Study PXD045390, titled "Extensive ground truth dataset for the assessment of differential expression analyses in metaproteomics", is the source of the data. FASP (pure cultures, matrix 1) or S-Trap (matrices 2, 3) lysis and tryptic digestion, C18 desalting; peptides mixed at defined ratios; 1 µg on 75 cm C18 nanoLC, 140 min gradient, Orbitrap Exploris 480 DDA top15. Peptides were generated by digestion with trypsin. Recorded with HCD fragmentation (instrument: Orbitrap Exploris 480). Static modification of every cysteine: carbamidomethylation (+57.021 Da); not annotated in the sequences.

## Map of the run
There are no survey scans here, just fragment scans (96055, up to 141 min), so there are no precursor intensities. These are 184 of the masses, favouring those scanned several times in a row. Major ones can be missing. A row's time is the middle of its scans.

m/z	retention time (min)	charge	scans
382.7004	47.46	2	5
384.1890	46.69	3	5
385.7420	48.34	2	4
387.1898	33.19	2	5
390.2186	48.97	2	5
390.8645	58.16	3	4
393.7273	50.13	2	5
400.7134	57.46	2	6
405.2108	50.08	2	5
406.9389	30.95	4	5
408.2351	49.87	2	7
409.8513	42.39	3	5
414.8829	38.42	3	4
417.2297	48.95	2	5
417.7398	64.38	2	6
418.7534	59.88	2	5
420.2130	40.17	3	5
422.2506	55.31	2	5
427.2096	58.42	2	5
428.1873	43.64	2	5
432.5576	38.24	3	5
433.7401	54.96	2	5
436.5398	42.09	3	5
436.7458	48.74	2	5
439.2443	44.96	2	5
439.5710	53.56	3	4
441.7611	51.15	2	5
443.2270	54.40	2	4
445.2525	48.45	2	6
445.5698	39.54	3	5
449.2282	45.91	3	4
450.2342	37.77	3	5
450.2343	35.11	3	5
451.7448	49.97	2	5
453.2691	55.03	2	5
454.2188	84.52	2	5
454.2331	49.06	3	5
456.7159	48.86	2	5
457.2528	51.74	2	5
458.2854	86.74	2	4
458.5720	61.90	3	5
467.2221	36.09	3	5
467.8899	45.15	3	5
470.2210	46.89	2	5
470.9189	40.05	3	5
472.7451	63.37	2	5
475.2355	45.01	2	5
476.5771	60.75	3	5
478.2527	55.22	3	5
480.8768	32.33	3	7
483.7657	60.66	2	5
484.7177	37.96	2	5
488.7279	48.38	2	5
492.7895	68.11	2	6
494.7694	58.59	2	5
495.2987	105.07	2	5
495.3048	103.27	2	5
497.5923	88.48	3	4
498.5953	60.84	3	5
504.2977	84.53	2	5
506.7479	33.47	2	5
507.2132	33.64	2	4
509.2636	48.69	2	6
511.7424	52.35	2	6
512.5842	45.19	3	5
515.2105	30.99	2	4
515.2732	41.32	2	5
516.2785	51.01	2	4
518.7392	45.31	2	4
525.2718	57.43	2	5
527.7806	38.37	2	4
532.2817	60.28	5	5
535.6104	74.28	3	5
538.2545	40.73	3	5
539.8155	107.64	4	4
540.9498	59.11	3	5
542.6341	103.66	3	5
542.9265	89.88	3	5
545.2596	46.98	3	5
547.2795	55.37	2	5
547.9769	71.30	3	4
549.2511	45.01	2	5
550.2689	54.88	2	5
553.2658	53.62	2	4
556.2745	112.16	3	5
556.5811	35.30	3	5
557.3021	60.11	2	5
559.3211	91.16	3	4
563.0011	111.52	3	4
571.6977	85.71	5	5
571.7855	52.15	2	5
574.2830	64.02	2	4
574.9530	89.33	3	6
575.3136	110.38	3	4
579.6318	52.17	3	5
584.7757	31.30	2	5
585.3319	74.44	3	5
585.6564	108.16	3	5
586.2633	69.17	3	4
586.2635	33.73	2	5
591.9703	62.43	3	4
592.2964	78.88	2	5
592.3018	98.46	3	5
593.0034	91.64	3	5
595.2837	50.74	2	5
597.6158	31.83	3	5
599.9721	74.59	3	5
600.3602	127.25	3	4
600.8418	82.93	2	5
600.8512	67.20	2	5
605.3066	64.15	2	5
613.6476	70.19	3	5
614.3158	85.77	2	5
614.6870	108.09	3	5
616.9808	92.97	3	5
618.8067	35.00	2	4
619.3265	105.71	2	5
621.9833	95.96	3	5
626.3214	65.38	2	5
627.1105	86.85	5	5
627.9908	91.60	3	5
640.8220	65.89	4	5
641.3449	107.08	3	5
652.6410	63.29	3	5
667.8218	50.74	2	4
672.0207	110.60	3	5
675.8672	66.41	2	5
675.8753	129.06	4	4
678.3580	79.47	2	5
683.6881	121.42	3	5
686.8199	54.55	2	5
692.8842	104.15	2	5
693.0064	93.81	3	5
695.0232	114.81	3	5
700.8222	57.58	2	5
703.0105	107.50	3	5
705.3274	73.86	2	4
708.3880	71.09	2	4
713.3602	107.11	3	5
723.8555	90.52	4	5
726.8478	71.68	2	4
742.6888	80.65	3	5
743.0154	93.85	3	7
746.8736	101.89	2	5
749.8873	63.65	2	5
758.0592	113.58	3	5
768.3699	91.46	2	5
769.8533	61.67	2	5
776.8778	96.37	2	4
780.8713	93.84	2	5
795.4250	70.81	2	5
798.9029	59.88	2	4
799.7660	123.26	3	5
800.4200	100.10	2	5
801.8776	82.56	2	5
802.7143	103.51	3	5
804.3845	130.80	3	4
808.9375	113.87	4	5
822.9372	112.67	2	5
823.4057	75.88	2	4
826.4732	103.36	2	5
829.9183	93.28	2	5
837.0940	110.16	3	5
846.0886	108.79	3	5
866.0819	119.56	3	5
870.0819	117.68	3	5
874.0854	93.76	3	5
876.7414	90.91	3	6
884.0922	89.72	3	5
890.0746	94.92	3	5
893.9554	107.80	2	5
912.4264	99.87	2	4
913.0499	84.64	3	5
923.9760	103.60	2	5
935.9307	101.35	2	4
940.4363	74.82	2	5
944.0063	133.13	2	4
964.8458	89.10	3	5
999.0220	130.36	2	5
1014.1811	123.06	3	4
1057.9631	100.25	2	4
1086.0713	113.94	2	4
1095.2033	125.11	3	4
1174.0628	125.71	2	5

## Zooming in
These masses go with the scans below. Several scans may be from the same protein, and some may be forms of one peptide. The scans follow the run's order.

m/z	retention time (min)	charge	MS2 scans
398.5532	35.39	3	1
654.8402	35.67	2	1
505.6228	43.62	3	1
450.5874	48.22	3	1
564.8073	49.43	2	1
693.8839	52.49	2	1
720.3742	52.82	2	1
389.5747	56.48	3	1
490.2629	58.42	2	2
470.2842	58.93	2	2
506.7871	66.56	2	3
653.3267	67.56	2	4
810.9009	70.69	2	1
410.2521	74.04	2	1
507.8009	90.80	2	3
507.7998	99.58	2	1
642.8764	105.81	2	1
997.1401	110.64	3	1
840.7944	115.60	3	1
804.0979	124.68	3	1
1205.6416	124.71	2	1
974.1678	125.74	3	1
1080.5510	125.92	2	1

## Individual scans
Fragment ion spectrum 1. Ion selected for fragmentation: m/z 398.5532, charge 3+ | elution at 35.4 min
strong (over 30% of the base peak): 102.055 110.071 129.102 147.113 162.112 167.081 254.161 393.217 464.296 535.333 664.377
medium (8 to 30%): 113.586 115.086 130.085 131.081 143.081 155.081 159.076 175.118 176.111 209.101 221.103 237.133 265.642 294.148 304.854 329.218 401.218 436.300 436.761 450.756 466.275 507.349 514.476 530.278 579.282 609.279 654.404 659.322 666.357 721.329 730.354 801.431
Assigned peaks: 147.113 y1 +K, 294.148 y2 +M[+15.9949], 393.217 y3 +V, 530.278 y4 +H, 265.642 y4++, 659.322 y5 +E, 730.354 y6 +A, 254.161 b2 +RP, 176.111 b3++ +P, 464.296 b4 +L, 535.333 b5 +A, 664.377 b6 +E, 801.431 b7 +H, 401.218 b7++, 450.756 b8++ +V, 129.102 y1-H2O, 130.085 y1-NH3, 329.218 y3-CH4SO, 466.275 y4-CH4SO, 666.357 y6-CH4SO, 237.133 b2-NH3, 436.300 a4, 102.055 immonium E, 110.071 immonium H
Best match: RPPLAEHVM[+15.9949]K [high, 99%]
From: 4-oxalomesaconate hydratase (ligJ, Q1M4I4, Rhizobium johnstonii)

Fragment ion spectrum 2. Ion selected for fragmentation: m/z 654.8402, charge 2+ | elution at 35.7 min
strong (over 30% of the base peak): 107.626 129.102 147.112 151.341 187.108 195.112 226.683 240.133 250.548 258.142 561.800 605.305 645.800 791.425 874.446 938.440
Assigned peaks: 147.112 y1 +K, 791.425 y6, 938.440 y7 +M[+15.9949], 561.800 y9++ +AL, 605.305 y10++ +S, 187.108 b2 +VS, 258.142 b3 +A, 129.102 y1-H2O, 874.446 y7-CH4SO, 240.133 b3-H2O
Best match: VSALM[+15.9949]QEHHIK [fairly high, 95%]
From: CBS domain protein (RL0067, Q1MN97, Rhizobium johnstonii)

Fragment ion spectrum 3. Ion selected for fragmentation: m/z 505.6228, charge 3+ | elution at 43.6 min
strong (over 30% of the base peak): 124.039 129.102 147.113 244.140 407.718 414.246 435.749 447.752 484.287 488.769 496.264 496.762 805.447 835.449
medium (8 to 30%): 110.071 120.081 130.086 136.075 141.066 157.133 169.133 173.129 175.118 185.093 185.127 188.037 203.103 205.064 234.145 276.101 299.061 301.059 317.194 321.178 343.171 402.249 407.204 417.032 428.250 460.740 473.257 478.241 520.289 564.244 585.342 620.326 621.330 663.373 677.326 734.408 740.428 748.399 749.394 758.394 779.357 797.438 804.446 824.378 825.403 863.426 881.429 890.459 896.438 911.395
Assigned peaks: 147.113 y1 +K, 234.145 y2 +S, 321.178 y3 +S, 663.373 y7, 734.408 y8 +A, 835.449 y9 +T, 484.287 b5, 129.102 y1-H2O, 130.086 y1-NH3
Best match: KVAGQPVTATGAISSK [fairly high, 90%]
From: ATP-dependent DNA helicase RecG (recG, Q1MGP5, Rhizobium johnstonii)

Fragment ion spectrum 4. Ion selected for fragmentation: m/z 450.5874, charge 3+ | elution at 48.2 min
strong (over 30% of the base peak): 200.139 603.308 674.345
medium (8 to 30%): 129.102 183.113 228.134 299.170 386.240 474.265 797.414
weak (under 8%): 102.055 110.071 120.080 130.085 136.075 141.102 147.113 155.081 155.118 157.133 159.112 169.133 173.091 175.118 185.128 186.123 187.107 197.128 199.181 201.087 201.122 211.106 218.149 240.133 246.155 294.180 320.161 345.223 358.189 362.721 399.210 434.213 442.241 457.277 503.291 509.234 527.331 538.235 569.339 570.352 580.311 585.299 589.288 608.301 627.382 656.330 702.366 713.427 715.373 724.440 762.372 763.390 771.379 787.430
Assigned peaks: 147.113 y1 +K, 218.149 y2 +A, 386.240 y4 +PA, 457.277 y5 +A, 627.382 y7 +GI, 724.440 y8 +P, 362.721 y8++, 129.102 y1-H2O, 130.085 y1-NH3, 200.139 y2-H2O, 201.122 y2-NH3, 509.234 b5-H2O, 608.301 b6-H2O, 762.372 b8-H2O, 102.055 a1
Best match: EDGKPVPGIAPAAK [fairly high, 90%]
From: NADH:ubiquinone reductase (non-electrogenic) (RL3214, Q1MEC5, Rhizobium johnstonii)
Probably co-isolated: NLAEEVAR [z=2] - 175.118 y1, 228.134 b2, 246.155 y2, 299.170 b3, 345.223 y3, 474.265 y4, 603.308 y5, 674.345 y6, 787.430 y7

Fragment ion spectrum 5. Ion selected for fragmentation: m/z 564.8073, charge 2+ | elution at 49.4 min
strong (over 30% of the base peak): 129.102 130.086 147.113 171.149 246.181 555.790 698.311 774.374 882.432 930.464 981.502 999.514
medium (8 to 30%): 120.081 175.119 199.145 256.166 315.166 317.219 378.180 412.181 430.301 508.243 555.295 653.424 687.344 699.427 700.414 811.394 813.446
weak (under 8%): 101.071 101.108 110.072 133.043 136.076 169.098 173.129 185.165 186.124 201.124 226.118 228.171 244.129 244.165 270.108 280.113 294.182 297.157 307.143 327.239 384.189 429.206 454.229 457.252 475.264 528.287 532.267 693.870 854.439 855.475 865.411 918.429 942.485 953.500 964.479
Assigned peaks: 175.119 y1 +R, 475.264 y4 +NSV, 687.344 y6 +PD, 774.374 y7 +S, 930.464 y9 +GV, 199.145 b2 +VV, 256.166 b3 +G, 457.252 y4-H2O, 171.149 a2, 228.171 a3, 226.118 internal-GVS-H2O, 244.129 internal-GVS
Best match: VVGVSPDNSVR [fairly high, 85%]
From: CBS domain protein (RL0067, Q1MN97, Rhizobium johnstonii)

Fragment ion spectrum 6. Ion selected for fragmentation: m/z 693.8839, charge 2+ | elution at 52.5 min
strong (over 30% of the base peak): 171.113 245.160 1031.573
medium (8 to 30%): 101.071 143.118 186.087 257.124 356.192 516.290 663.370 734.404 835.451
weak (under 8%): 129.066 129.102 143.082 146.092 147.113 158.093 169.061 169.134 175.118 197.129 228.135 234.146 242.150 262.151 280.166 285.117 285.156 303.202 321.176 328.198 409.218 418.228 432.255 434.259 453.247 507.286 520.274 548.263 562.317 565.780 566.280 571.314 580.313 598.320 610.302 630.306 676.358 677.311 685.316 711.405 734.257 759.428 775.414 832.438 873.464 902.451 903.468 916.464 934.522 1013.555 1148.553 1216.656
Against scan 3, this peptide measures about 128.09 Da lighter. Recurring here: that scan's y1, y2, y3, y7, y8 and y9. Shifted by that mass: scan 3's b5 to 356.192 (b4 here).
Assigned peaks: 147.113 y1 +K, 234.146 y2 +S, 321.176 y3 +S, 434.259 y4 +I, 562.317 y6 +GA, 663.370 y7 +T, 734.404 y8 +A, 835.451 y9 +T, 418.228 y9++, 934.522 y10 +V, 1031.573 y11 +P, 516.290 y11++, 580.313 y12++ +Q, 1216.656 y13 +G, 171.113 b2 +VA, 228.135 b3 +G, 356.192 b4 +Q, 453.247 b5 +P, 129.102 y1-H2O, 409.218 y9-H2O++, 1013.555 y11-H2O, 507.286 y11-H2O++, 571.314 y12-H2O++, 143.118 a2, 328.198 a4, 129.066 internal-AG, 158.093 internal-GQ-CO, 169.134 internal-PV-CO, 186.087 internal-GQ, 197.129 internal-PV, 242.150 internal-GAI, 257.124 internal-AGQ, 101.071 immonium Q
Best match: VAGQPVTATGAISSK [high, 99%]
From: ATP-dependent DNA helicase RecG (recG, Q1MGP5, Rhizobium johnstonii)

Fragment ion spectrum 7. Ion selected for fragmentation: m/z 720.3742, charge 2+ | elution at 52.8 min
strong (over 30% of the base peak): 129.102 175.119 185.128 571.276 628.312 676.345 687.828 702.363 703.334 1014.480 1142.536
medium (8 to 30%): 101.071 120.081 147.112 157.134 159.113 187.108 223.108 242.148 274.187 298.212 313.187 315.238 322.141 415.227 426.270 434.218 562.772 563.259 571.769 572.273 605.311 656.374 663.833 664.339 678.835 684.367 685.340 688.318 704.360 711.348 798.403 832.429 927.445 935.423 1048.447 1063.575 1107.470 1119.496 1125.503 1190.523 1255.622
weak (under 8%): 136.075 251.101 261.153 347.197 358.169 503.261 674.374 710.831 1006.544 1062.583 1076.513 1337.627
Assigned peaks: 175.119 y1 +R, 274.187 y2 +V, 434.218 y3 +C, 571.276 y4 +H, 684.367 y5 +L, 798.403 y6 +N, 927.445 y7 +E, 1014.480 y8 +S, 1142.536 y9 +Q, 571.769 y9++, 1255.622 y10 +L, 628.312 y10++, 663.833 y11++ +A, 185.128 b2 +IA, 298.212 b3 +L, 426.270 b4 +Q, 1125.503 y9-NH3, 562.772 y9-H2O++, 563.259 y9-NH3++, 157.134 a2, 242.148 internal-LQ, 313.187 internal-ALQ, 101.071 immonium Q, 572.273 y9++ M+1, 664.339 y11++ M+1
Best match: IALQSENLHCVR [high, 99%]
From: Lipoprotein (RL1581, Q1MIY4, Rhizobium johnstonii)

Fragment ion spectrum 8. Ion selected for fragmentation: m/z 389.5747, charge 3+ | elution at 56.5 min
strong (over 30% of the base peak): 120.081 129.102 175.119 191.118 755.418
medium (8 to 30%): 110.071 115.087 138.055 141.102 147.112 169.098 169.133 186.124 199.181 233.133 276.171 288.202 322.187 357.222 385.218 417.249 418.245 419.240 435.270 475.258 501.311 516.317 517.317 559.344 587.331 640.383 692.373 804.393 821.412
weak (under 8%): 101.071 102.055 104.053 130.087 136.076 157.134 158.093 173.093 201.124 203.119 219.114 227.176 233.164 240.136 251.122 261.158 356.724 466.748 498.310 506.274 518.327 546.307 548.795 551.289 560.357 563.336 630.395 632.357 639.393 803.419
Assigned peaks: 175.119 y1 +R, 322.187 y2 +F, 419.240 y3 +P, 587.331 y5 +PA, 755.418 y7 +PA, 227.176 b2 +IL, 158.093 y1-NH3, 199.181 a2, 240.136 internal-APA, 120.081 immonium F
Best match: ILGKPAPAPFR [high, 99%]
From: NADH:ubiquinone reductase (non-electrogenic) (RL3214, Q1MEC5, Rhizobium johnstonii)

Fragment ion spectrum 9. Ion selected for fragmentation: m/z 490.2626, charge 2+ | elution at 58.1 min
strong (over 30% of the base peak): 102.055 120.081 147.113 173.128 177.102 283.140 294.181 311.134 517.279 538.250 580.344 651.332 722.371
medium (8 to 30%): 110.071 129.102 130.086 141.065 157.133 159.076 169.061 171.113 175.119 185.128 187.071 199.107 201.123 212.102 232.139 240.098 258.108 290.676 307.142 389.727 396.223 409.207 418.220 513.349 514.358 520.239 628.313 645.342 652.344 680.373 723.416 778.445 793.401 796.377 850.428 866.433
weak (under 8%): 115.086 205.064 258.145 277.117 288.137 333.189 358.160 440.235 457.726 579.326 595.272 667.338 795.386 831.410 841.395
Assigned peaks: 175.119 y1 +R, 333.189 y3 +AS, 579.326 y5 +FV, 680.373 y6 +T, 866.433 y8 +GE, 171.113 b2 +IG, 102.055 immonium E, 120.081 immonium F
Best match: IGETFVASR [fairly high, 85%]
From: NADH:ubiquinone reductase (non-electrogenic) (RL3214, Q1MEC5, Rhizobium johnstonii)
Probably co-isolated: EGAAIEDFK [z=2] - 147.113 y1, 187.071 b2, 258.108 b3, 294.181 y2, 409.207 y3, 538.250 y4, 651.332 y5, 722.371 y6, 850.428 y8

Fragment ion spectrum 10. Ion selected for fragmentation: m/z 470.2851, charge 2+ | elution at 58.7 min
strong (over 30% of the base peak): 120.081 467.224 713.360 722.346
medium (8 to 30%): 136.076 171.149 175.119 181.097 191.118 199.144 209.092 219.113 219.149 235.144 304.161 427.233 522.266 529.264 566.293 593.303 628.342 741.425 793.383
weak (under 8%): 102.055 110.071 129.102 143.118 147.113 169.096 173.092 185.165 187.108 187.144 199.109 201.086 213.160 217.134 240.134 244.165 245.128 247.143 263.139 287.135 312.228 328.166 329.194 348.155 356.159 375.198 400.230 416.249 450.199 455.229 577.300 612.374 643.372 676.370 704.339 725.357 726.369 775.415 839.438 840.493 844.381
Assigned peaks: 175.119 y1 +R, 329.194 y3 +GP, 400.230 y4 +A, 628.342 y6 +VE, 741.425 y7 +L, 840.493 y8 +V, 199.144 b2 +VV, 312.228 b3 +L, 171.149 a2, 102.055 immonium E
Best match: VVLVEAGPR [high, 99%]
From: NADH:ubiquinone reductase (non-electrogenic) (RL3214, Q1MEC5, Rhizobium johnstonii)
Probably co-isolated: FAEAFAER [z=2] - 219.113 b2, 304.161 y2, 348.155 b3, 375.198 y3, 522.266 y4, 593.303 y5, 722.346 y6, 793.383 y7

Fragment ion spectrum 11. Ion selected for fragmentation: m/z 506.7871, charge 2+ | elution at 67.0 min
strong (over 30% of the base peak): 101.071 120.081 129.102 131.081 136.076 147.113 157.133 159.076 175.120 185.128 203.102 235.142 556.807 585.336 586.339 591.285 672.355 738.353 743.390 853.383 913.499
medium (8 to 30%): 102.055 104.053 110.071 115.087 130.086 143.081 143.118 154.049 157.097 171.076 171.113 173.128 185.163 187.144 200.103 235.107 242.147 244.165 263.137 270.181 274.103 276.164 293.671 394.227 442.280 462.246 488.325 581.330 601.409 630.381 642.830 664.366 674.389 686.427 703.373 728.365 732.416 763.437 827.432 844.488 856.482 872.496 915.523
Assigned peaks: 147.113 y1 +K, 672.355 y6, 743.390 y7 +A, 856.482 y8 +I, 913.499 y9 +G, 157.097 b2 +VG, 270.181 b3 +I, 130.086 y1-NH3, 129.102 a2, 102.055 immonium E
Best match: VGIAPDLAEK [high, 99%]
From: DUF937 domain-containing protein (RL1312, Q1MJQ1, Rhizobium johnstonii)

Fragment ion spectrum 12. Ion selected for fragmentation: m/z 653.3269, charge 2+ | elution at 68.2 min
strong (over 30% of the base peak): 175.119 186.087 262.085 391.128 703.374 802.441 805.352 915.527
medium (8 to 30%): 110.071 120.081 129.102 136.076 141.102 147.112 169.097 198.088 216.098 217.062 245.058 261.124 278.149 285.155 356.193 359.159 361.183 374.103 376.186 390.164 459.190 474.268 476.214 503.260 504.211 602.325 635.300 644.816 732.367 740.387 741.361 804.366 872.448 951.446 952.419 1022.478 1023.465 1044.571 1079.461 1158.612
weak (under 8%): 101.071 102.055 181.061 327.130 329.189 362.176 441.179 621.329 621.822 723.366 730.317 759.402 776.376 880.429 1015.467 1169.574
Assigned peaks: 175.119 y1 +R, 361.183 y3 +AD, 474.268 y4 +I, 602.325 y5 +Q, 703.374 y6 +T, 802.441 y7 +V, 915.527 y8 +I, 1044.571 y9 +E, 1158.612 y10 +N, 262.085 b2 +M[+15.9949]N, 391.128 b3 +E, 504.211 b4 +I, 198.088 b2-CH4SO, 245.058 b2-NH3, 327.130 b3-CH4SO, 374.103 b3-NH3, 476.214 a4, 621.329 precursor-CH4SO++, 644.816 precursor-NH3++, 101.071 immonium Q, 102.055 immonium E
Best match: M[+15.9949]NEIVTQIADR [high, 99%]
From: DUF937 domain-containing protein (RL1312, Q1MJQ1, Rhizobium johnstonii)

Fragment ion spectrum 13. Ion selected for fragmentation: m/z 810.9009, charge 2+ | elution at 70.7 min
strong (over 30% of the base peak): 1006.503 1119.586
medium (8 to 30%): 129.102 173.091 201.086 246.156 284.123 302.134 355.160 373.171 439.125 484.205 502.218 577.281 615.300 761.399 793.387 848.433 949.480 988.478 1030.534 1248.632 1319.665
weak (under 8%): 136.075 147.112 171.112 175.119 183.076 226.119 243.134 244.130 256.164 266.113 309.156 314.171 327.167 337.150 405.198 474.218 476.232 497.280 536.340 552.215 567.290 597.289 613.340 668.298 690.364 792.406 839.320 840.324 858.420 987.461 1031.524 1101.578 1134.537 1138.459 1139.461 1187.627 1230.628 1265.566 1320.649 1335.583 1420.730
Assigned peaks: 147.112 y1 +K, 405.198 y3 +EE, 476.232 y4 +A, 577.281 y5 +T, 690.364 y6 +L, 761.399 y7 +A, 848.433 y8 +S, 949.480 y9 +T, 1006.503 y10 +G, 1119.586 y11 +L, 1248.632 y12 +E, 1319.665 y13 +A, 201.086 b2 +EA, 302.134 b3 +T, 373.171 b4 +A, 502.218 b5 +E, 615.300 b6 +L, 129.102 y1-H2O, 1101.578 y11-H2O, 1230.628 y12-H2O, 183.076 b2-H2O, 284.123 b3-H2O, 355.160 b4-H2O, 484.205 b5-H2O, 597.289 b6-H2O, 173.091 a2, 474.218 a5, 171.112 internal-LG, 226.119 internal-ATA-H2O, 243.134 internal-EL, 244.130 internal-ATA, 314.171 internal-AEL
Best match: EATAELGTSALTAEEK [high, 99%]
From: CBS domain protein (RL0067, Q1MN97, Rhizobium johnstonii)

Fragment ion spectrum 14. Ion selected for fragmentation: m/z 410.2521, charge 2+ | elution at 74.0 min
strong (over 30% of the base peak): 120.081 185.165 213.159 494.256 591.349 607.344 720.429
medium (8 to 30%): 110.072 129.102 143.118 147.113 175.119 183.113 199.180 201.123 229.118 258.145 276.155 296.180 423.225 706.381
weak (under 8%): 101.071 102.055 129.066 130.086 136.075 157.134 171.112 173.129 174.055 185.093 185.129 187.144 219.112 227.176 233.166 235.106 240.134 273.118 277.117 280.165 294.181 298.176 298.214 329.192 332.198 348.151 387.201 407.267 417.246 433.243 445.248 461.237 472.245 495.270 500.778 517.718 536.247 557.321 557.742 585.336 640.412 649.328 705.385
Assigned peaks: 147.113 y1 +K, 276.155 y2 +E, 423.225 y3 +F, 494.256 y4 +A, 607.344 y5 +L, 720.429 y6 +L, 213.159 b2 +VL, 129.102 y1-H2O, 130.086 y1-NH3, 258.145 y2-H2O, 185.165 a2, 157.134 internal-LA-CO, 185.129 internal-LA, 199.180 internal-LL-CO, 219.112 internal-AF, 227.176 internal-LL, 277.117 internal-FE, 298.214 internal-LLA, 332.198 internal-LAF, 461.237 internal-LAFE, 102.055 immonium E, 120.081 immonium F
Best match: VLLAFEK [high, 99%]
From: NADH:ubiquinone reductase (non-electrogenic) (RL3214, Q1MEC5, Rhizobium johnstonii)

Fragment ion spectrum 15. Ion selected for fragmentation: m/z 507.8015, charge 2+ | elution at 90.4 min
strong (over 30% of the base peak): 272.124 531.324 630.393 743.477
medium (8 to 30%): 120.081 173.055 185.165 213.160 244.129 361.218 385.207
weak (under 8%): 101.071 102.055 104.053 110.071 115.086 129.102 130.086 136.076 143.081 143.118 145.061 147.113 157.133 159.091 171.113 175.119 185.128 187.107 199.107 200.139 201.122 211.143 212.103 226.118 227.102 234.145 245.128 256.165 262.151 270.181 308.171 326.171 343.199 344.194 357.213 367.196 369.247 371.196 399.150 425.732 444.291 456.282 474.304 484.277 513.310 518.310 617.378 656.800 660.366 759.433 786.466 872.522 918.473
Assigned peaks: 175.119 y1 +R, 262.151 y2 +S, 361.218 y3 +V, 474.304 y4 +I, 531.324 y5 +G, 630.393 y6 +V, 743.477 y7 +L, 173.055 b2 +DG, 272.124 b3 +V, 385.207 b4 +L, 484.277 b5 +V, 245.128 y2-NH3, 344.194 y3-NH3, 513.310 y5-H2O, 367.196 b4-H2O, 145.061 a2, 244.129 a3, 357.213 a4, 456.282 a5, 143.118 internal-GI-CO, 171.113 internal-GI, 185.165 internal-VL-CO, 187.107 internal-VS, 213.160 internal-VL, 270.181 internal-GVL, 369.247 internal-GVLV
Best match: DGVLVGIVSR [high, 99%]
From: CBS domain protein (RL0067, Q1MN97, Rhizobium johnstonii)

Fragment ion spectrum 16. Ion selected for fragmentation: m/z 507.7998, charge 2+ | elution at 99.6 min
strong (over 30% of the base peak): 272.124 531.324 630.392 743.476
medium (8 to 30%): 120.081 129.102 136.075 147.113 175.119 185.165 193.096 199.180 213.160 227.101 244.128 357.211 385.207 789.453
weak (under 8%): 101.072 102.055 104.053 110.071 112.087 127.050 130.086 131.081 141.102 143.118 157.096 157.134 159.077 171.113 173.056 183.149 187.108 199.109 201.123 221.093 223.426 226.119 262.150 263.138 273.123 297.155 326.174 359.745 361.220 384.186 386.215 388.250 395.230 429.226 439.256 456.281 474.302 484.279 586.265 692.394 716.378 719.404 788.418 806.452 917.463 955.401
The same precursor as scan 15, but 9 min later. Shared peaks include that scan's b5, y1, y2, y3, y4, y5, y6 and y7.
Assigned peaks: 175.119 y1 +R, 262.150 y2 +S, 361.220 y3 +V, 474.302 y4 +I, 531.324 y5 +G, 630.392 y6 +V, 743.476 y7 +L, 173.056 b2 +DG, 272.124 b3 +V, 385.207 b4 +L, 484.279 b5 +V, 244.128 a3, 357.211 a4, 456.281 a5, 129.102 internal-GV-CO, 143.118 internal-GI-CO, 157.096 internal-GV, 171.113 internal-GI, 185.165 internal-VL-CO, 187.108 internal-VS, 213.160 internal-VL, 112.087 immonium R-NH3
Best match: DGVLVGIVSR [high, 99%]
From: CBS domain protein (RL0067, Q1MN97, Rhizobium johnstonii)

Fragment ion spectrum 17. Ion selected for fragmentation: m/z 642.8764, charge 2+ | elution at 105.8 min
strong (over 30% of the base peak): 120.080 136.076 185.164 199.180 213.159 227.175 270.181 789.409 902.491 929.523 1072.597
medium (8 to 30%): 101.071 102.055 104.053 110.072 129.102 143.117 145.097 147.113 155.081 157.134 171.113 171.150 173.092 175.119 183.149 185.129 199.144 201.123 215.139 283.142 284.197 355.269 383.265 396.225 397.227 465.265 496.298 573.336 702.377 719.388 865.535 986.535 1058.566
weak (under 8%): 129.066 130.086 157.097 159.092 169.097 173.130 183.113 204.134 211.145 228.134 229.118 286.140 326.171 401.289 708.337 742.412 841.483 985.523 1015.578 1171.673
Assigned peaks: 175.119 y1 +R, 401.289 y3 +LL, 573.336 y5 +GD, 702.377 y6 +E, 789.409 y7 +S, 902.491 y8 +I, 1015.578 y9 +I, 1072.597 y10 +G, 1171.673 y11 +V, 213.159 b2 +LV, 270.181 b3 +G, 383.265 b4 +I, 185.164 a2, 355.269 a4, 129.102 internal-VG-CO, 143.117 internal-GI-CO, 157.097 internal-VG, 171.113 internal-GI, 173.130 internal-IS-CO, 183.113 internal-IS-H2O, 199.180 internal-II-CO, 201.123 internal-IS, 227.175 internal-II, 229.118 internal-DL, 284.197 internal-GII, 286.140 internal-GDL, 102.055 immonium E
Best match: LVGIISEGDLLR [high, 99%]
From: CBS domain protein (RL0067, Q1MN97, Rhizobium johnstonii)

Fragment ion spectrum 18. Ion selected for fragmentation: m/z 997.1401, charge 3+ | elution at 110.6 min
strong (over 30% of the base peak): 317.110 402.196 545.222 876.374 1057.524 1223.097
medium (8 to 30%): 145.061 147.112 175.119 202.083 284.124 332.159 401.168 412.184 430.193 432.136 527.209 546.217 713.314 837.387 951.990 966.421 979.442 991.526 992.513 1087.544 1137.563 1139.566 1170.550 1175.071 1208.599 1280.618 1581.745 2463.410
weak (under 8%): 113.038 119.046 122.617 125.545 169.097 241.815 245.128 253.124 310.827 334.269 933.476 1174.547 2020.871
Assigned peaks: 175.119 y1 +R, 1057.524 y18++, 1223.097 y21++ +PAY, 1280.618 y22++ +D, 145.061 b2 +SG, 202.083 b3 +G, 317.110 b4 +D, 430.193 b5 +I, 545.222 b6 +D, 713.314 b8 +PA, 876.374 b9 +Y, 412.184 b5-H2O, 527.209 b6-H2O, 402.196 a5, 169.097 internal-PA, 284.124 internal-DPA, 332.159 internal-PAY, 401.168 internal-GDID
Best match: SGGDIDPAYPDISDDEIRETIEANQLR [fairly high, 90%]
From: 4-oxalomesaconate hydratase (ligJ, Q1M4I4, Rhizobium johnstonii)

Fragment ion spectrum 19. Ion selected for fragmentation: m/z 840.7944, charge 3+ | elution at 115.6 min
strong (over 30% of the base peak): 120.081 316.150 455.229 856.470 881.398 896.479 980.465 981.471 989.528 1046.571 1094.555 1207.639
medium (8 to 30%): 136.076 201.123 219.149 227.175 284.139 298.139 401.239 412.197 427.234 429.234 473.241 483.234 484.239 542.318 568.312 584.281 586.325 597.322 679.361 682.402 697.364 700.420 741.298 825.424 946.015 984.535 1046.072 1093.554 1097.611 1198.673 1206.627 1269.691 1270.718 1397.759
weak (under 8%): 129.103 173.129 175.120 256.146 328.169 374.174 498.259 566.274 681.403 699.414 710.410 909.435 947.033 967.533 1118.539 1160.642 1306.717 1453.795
Assigned peaks: no assignments
Best match: none found
Seems to contain ions of: EPFVLIVPTYSGDGGK [z=2] - 374.174 b3, 473.241 b4, 586.325 b5, 881.398 y9, 980.465 y10, 1093.554 y11

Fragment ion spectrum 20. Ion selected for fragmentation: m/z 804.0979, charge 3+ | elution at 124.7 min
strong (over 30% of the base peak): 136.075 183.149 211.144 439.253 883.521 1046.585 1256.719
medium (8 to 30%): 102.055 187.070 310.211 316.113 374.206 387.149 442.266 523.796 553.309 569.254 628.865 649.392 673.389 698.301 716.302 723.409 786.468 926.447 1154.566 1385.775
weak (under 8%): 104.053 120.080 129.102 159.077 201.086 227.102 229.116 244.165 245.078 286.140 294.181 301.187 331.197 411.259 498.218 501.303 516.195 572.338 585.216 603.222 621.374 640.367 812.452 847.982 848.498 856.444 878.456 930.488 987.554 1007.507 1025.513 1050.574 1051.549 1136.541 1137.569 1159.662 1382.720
Assigned peaks: 244.165 y2 +PK, 331.197 y3 +S, 501.303 y5 +GL, 572.338 y6 +A, 673.389 y7 +T, 786.468 y8 +L, 883.521 y9 +P, 442.266 y9++, 1046.585 y10 +Y, 523.796 y10++, 1159.662 y11 +I, 1256.719 y12 +P, 628.865 y12++, 1385.775 y13 +E, 847.982 y16++ +PLV, 187.070 b2 +AD, 316.113 b3 +E, 387.149 b4 +A, 516.195 b5 +E, 603.222 b6 +S, 716.302 b7 +L, 926.447 b9 +PL, 1025.513 b10 +V, 1154.566 b11 +E, 129.102 y1-H2O, 585.216 b6-H2O, 698.301 b7-H2O, 1007.507 b10-H2O, 1136.541 b11-H2O, 159.077 a2, 183.149 internal-LP-CO, 201.086 internal-EA, 211.144 internal-LP, 227.102 internal-EP, 229.116 internal-VE, 245.078 internal-DE, 310.211 internal-PLV, 374.206 internal-PIY, 411.259 internal-SLPL, 439.253 internal-PLVE, 649.392 internal-PLVEPI, 102.055 immonium E, 136.075 immonium Y
Best match: ADEAESLPLVEPIYPLTAGLSPK [high, 99%]
From: ATP-dependent DNA helicase RecG (recG, Q1MGP5, Rhizobium johnstonii)

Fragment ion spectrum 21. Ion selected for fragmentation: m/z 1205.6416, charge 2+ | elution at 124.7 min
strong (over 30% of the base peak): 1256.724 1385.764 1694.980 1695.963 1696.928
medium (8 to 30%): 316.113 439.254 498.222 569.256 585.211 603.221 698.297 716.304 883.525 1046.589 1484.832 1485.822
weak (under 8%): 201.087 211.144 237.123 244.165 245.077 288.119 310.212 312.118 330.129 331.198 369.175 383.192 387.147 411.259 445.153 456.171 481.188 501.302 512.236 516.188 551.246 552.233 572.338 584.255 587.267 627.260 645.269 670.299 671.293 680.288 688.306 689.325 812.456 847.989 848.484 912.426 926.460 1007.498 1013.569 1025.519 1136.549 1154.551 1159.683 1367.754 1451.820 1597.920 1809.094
The same neutral mass as scan 20, at another charge and at about the same time. The peaks in common include that scan's y5, y6, y9, y10, y11, y12, y13 and y16++.
Assigned peaks: 244.165 y2 +PK, 331.198 y3 +S, 501.302 y5 +GL, 572.338 y6 +A, 883.525 y9 +PLT, 1046.589 y10 +Y, 1159.683 y11 +I, 1256.724 y12 +P, 1385.764 y13 +E, 1484.832 y14 +V, 1597.920 y15 +L, 1694.980 y16 +P, 847.989 y16++, 316.113 b3 +ADE, 387.147 b4 +A, 516.188 b5 +E, 603.221 b6 +S, 716.304 b7 +L, 926.460 b9 +PL, 1025.519 b10 +V, 1154.551 b11 +E, 1367.754 y13-H2O, 585.211 b6-H2O, 698.297 b7-H2O, 1007.498 b10-H2O, 1136.549 b11-H2O, 288.119 a3, 201.087 internal-EA, 211.144 internal-LP, 245.077 internal-DE, 310.212 internal-PLV, 312.118 internal-EAE-H2O, 330.129 internal-EAE, 411.259 internal-SLPL, 439.254 internal-PLVE, 445.153 internal-DEAE, 848.484 y16++ M+1
Best match: ADEAESLPLVEPIYPLTAGLSPK [high, 99%]
From: ATP-dependent DNA helicase RecG (recG, Q1MGP5, Rhizobium johnstonii)

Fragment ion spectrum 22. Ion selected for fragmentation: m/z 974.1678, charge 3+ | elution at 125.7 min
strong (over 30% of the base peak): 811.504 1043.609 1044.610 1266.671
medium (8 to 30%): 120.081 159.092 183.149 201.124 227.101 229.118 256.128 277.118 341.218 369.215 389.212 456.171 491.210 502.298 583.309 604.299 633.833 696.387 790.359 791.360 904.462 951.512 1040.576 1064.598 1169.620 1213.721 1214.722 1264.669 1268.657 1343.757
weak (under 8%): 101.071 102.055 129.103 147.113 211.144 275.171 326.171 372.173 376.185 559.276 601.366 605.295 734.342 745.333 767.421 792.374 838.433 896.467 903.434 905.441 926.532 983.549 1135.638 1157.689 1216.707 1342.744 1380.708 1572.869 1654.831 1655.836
Assigned peaks: 147.113 y1 +K, 275.171 y2 +Q, 389.212 y3 +N, 502.298 y4 +L, 601.366 y5 +V, 811.504 y7 +PL, 926.532 y8 +D, 983.549 y9 +G, 1040.576 y10 +G, 1169.620 y11 +E, 1266.671 y12 +P, 633.833 y12++, 1380.708 y13 +N, 256.128 b3 +TGP, 369.215 b4 +I, 838.433 b9, 951.512 b10 +I, 1064.598 b11 +I, 1135.638 b12 +A, 1264.669 b13 +E, 1654.831 b16 +FEN, 129.103 y1-H2O, 341.218 a4, 326.171 internal-IPD, 456.171 internal-PEGGD, 583.309 internal-PDGSII, 101.071 immonium Q, 102.055 immonium E, 120.081 immonium F, 1655.836 b16 M+1
Best match: TGPIPDGSIIIAEFENPEGGDPLVLNQK [high, 99%]
From: Lipoprotein (RL1581, Q1MIY4, Rhizobium johnstonii)
Probably co-isolated: DLFDIEGLPTTAGSVVLAK [z=2] - 229.118 b2, 376.185 b3, 491.210 b4, 604.299 b5, 790.359 b7, 1043.609 y11, 1213.721 y13

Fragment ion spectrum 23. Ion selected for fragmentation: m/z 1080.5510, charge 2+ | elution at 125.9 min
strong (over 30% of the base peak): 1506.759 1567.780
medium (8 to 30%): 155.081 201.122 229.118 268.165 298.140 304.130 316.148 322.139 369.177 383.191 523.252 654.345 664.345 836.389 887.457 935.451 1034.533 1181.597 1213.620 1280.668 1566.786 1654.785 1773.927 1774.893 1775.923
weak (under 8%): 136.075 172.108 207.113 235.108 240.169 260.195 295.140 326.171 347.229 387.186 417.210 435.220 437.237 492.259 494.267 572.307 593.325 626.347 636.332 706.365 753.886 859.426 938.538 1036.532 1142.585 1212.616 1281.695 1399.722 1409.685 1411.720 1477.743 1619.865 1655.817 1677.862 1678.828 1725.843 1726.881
Assigned peaks: 492.259 y4, 664.345 y6 +TA, 836.389 y8 +GD, 935.451 y9 +V, 1034.533 y10 +V, 1181.597 y11 +F, 1280.668 y12 +V, 1409.685 y13 +E, 1506.759 y14 +P, 753.886 y14++, 1619.865 y15 +L, 1773.927 y17 +PG, 887.457 y17++, 229.118 b2 +DL, 316.148 b3 +S, 387.186 b4 +A, 654.345 b7 +PGL, 298.140 b3-H2O, 369.177 b4-H2O, 523.252 b6-H2O, 636.332 b7-H2O, 201.122 a2, 626.347 a7, 155.081 internal-PG, 268.165 internal-PGL, 326.171 internal-PEV, 572.307 internal-PEVFV, 593.325 internal-PGLPEV
Best match: DLSAPGLPEVFVVGDTASVMR [high, 99%]
From: NADH:ubiquinone reductase (non-electrogenic) (RL3214, Q1MEC5, Rhizobium johnstonii)
Probably co-isolated: AYSIASPAWAEELEFFSIK [z=2] - 235.108 b2, 260.195 y2, 322.139 b3, 347.229 y3, 435.220 b4, 1212.616 y10, 1566.786 y13

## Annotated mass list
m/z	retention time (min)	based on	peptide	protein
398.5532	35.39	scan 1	RPPLAEHVM[+15.9949]K	ligJ
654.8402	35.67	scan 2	VSALM[+15.9949]QEHHIK	CBS domain protein (Q1MN97)
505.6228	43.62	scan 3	KVAGQPVTATGAISSK	recG
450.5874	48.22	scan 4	EDGKPVPGIAPAAK	NADH:ubiquinone reductase (non-electrogenic) (Q1MEC5)
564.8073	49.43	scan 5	VVGVSPDNSVR	CBS domain protein (Q1MN97)
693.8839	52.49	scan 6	VAGQPVTATGAISSK	recG
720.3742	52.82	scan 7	IALQSENLHCVR	Lipoprotein (Q1MIY4)
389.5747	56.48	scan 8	ILGKPAPAPFR	NADH:ubiquinone reductase (non-electrogenic) (Q1MEC5)
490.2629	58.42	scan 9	IGETFVASR	NADH:ubiquinone reductase (non-electrogenic) (Q1MEC5)
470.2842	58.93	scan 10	VVLVEAGPR	NADH:ubiquinone reductase (non-electrogenic) (Q1MEC5)
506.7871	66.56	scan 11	VGIAPDLAEK	DUF937 domain-containing protein (Q1MJQ1)
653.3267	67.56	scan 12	M[+15.9949]NEIVTQIADR	DUF937 domain-containing protein (Q1MJQ1)
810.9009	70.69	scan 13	EATAELGTSALTAEEK	CBS domain protein (Q1MN97)
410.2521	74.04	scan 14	VLLAFEK	NADH:ubiquinone reductase (non-electrogenic) (Q1MEC5)
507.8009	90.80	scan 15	DGVLVGIVSR	CBS domain protein (Q1MN97)
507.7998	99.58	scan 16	DGVLVGIVSR	CBS domain protein (Q1MN97)
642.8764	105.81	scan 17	LVGIISEGDLLR	CBS domain protein (Q1MN97)
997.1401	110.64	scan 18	SGGDIDPAYPDISDDEIRETIEANQLR	ligJ
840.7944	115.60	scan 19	unknown	-
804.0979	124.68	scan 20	ADEAESLPLVEPIYPLTAGLSPK	recG
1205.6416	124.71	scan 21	ADEAESLPLVEPIYPLTAGLSPK	recG
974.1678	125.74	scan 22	TGPIPDGSIIIAEFENPEGGDPLVLNQK	Lipoprotein (Q1MIY4)
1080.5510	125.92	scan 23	DLSAPGLPEVFVVGDTASVMR	NADH:ubiquinone reductase (non-electrogenic) (Q1MEC5)

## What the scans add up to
- Scans 1 and 18: 2 peptides of 4-oxalomesaconate hydratase (ligJ, Q1M4I4, Rhizobium johnstonii). These scans cover residues 29-55 and 243-252 of its 340 residues.
- Scans 2, 5, 13, 15, 16 and 17: 5 peptides of CBS domain protein (RL0067, Q1MN97, Rhizobium johnstonii). These scans cover residues 11-21, 44-55, 62-77, 109-119 and 126-135 of its 222 residues.
- Scans 3, 6, 20 and 21: 3 peptides of ATP-dependent DNA helicase RecG (recG, Q1MGP5, Rhizobium johnstonii). These scans cover residues 148-170 and 250-265 of its 701 residues.
- Scans 4, 8, 9, 10, 14 and 23: 6 peptides of NADH:ubiquinone reductase (non-electrogenic) (RL3214, Q1MEC5, Rhizobium johnstonii). These scans cover residues 137-143, 197-205, 245-253, 285-319 and 333-343 of its 421 residues.
- Scans 7 and 22: 2 peptides of Lipoprotein (RL1581, Q1MIY4, Rhizobium johnstonii). These scans cover residues 52-79 and 87-98 of its 167 residues.
- Scans 11 and 12: 2 peptides of DUF937 domain-containing protein (RL1312, Q1MJQ1, Rhizobium johnstonii). These scans cover residues 1-21 of its 130 residues.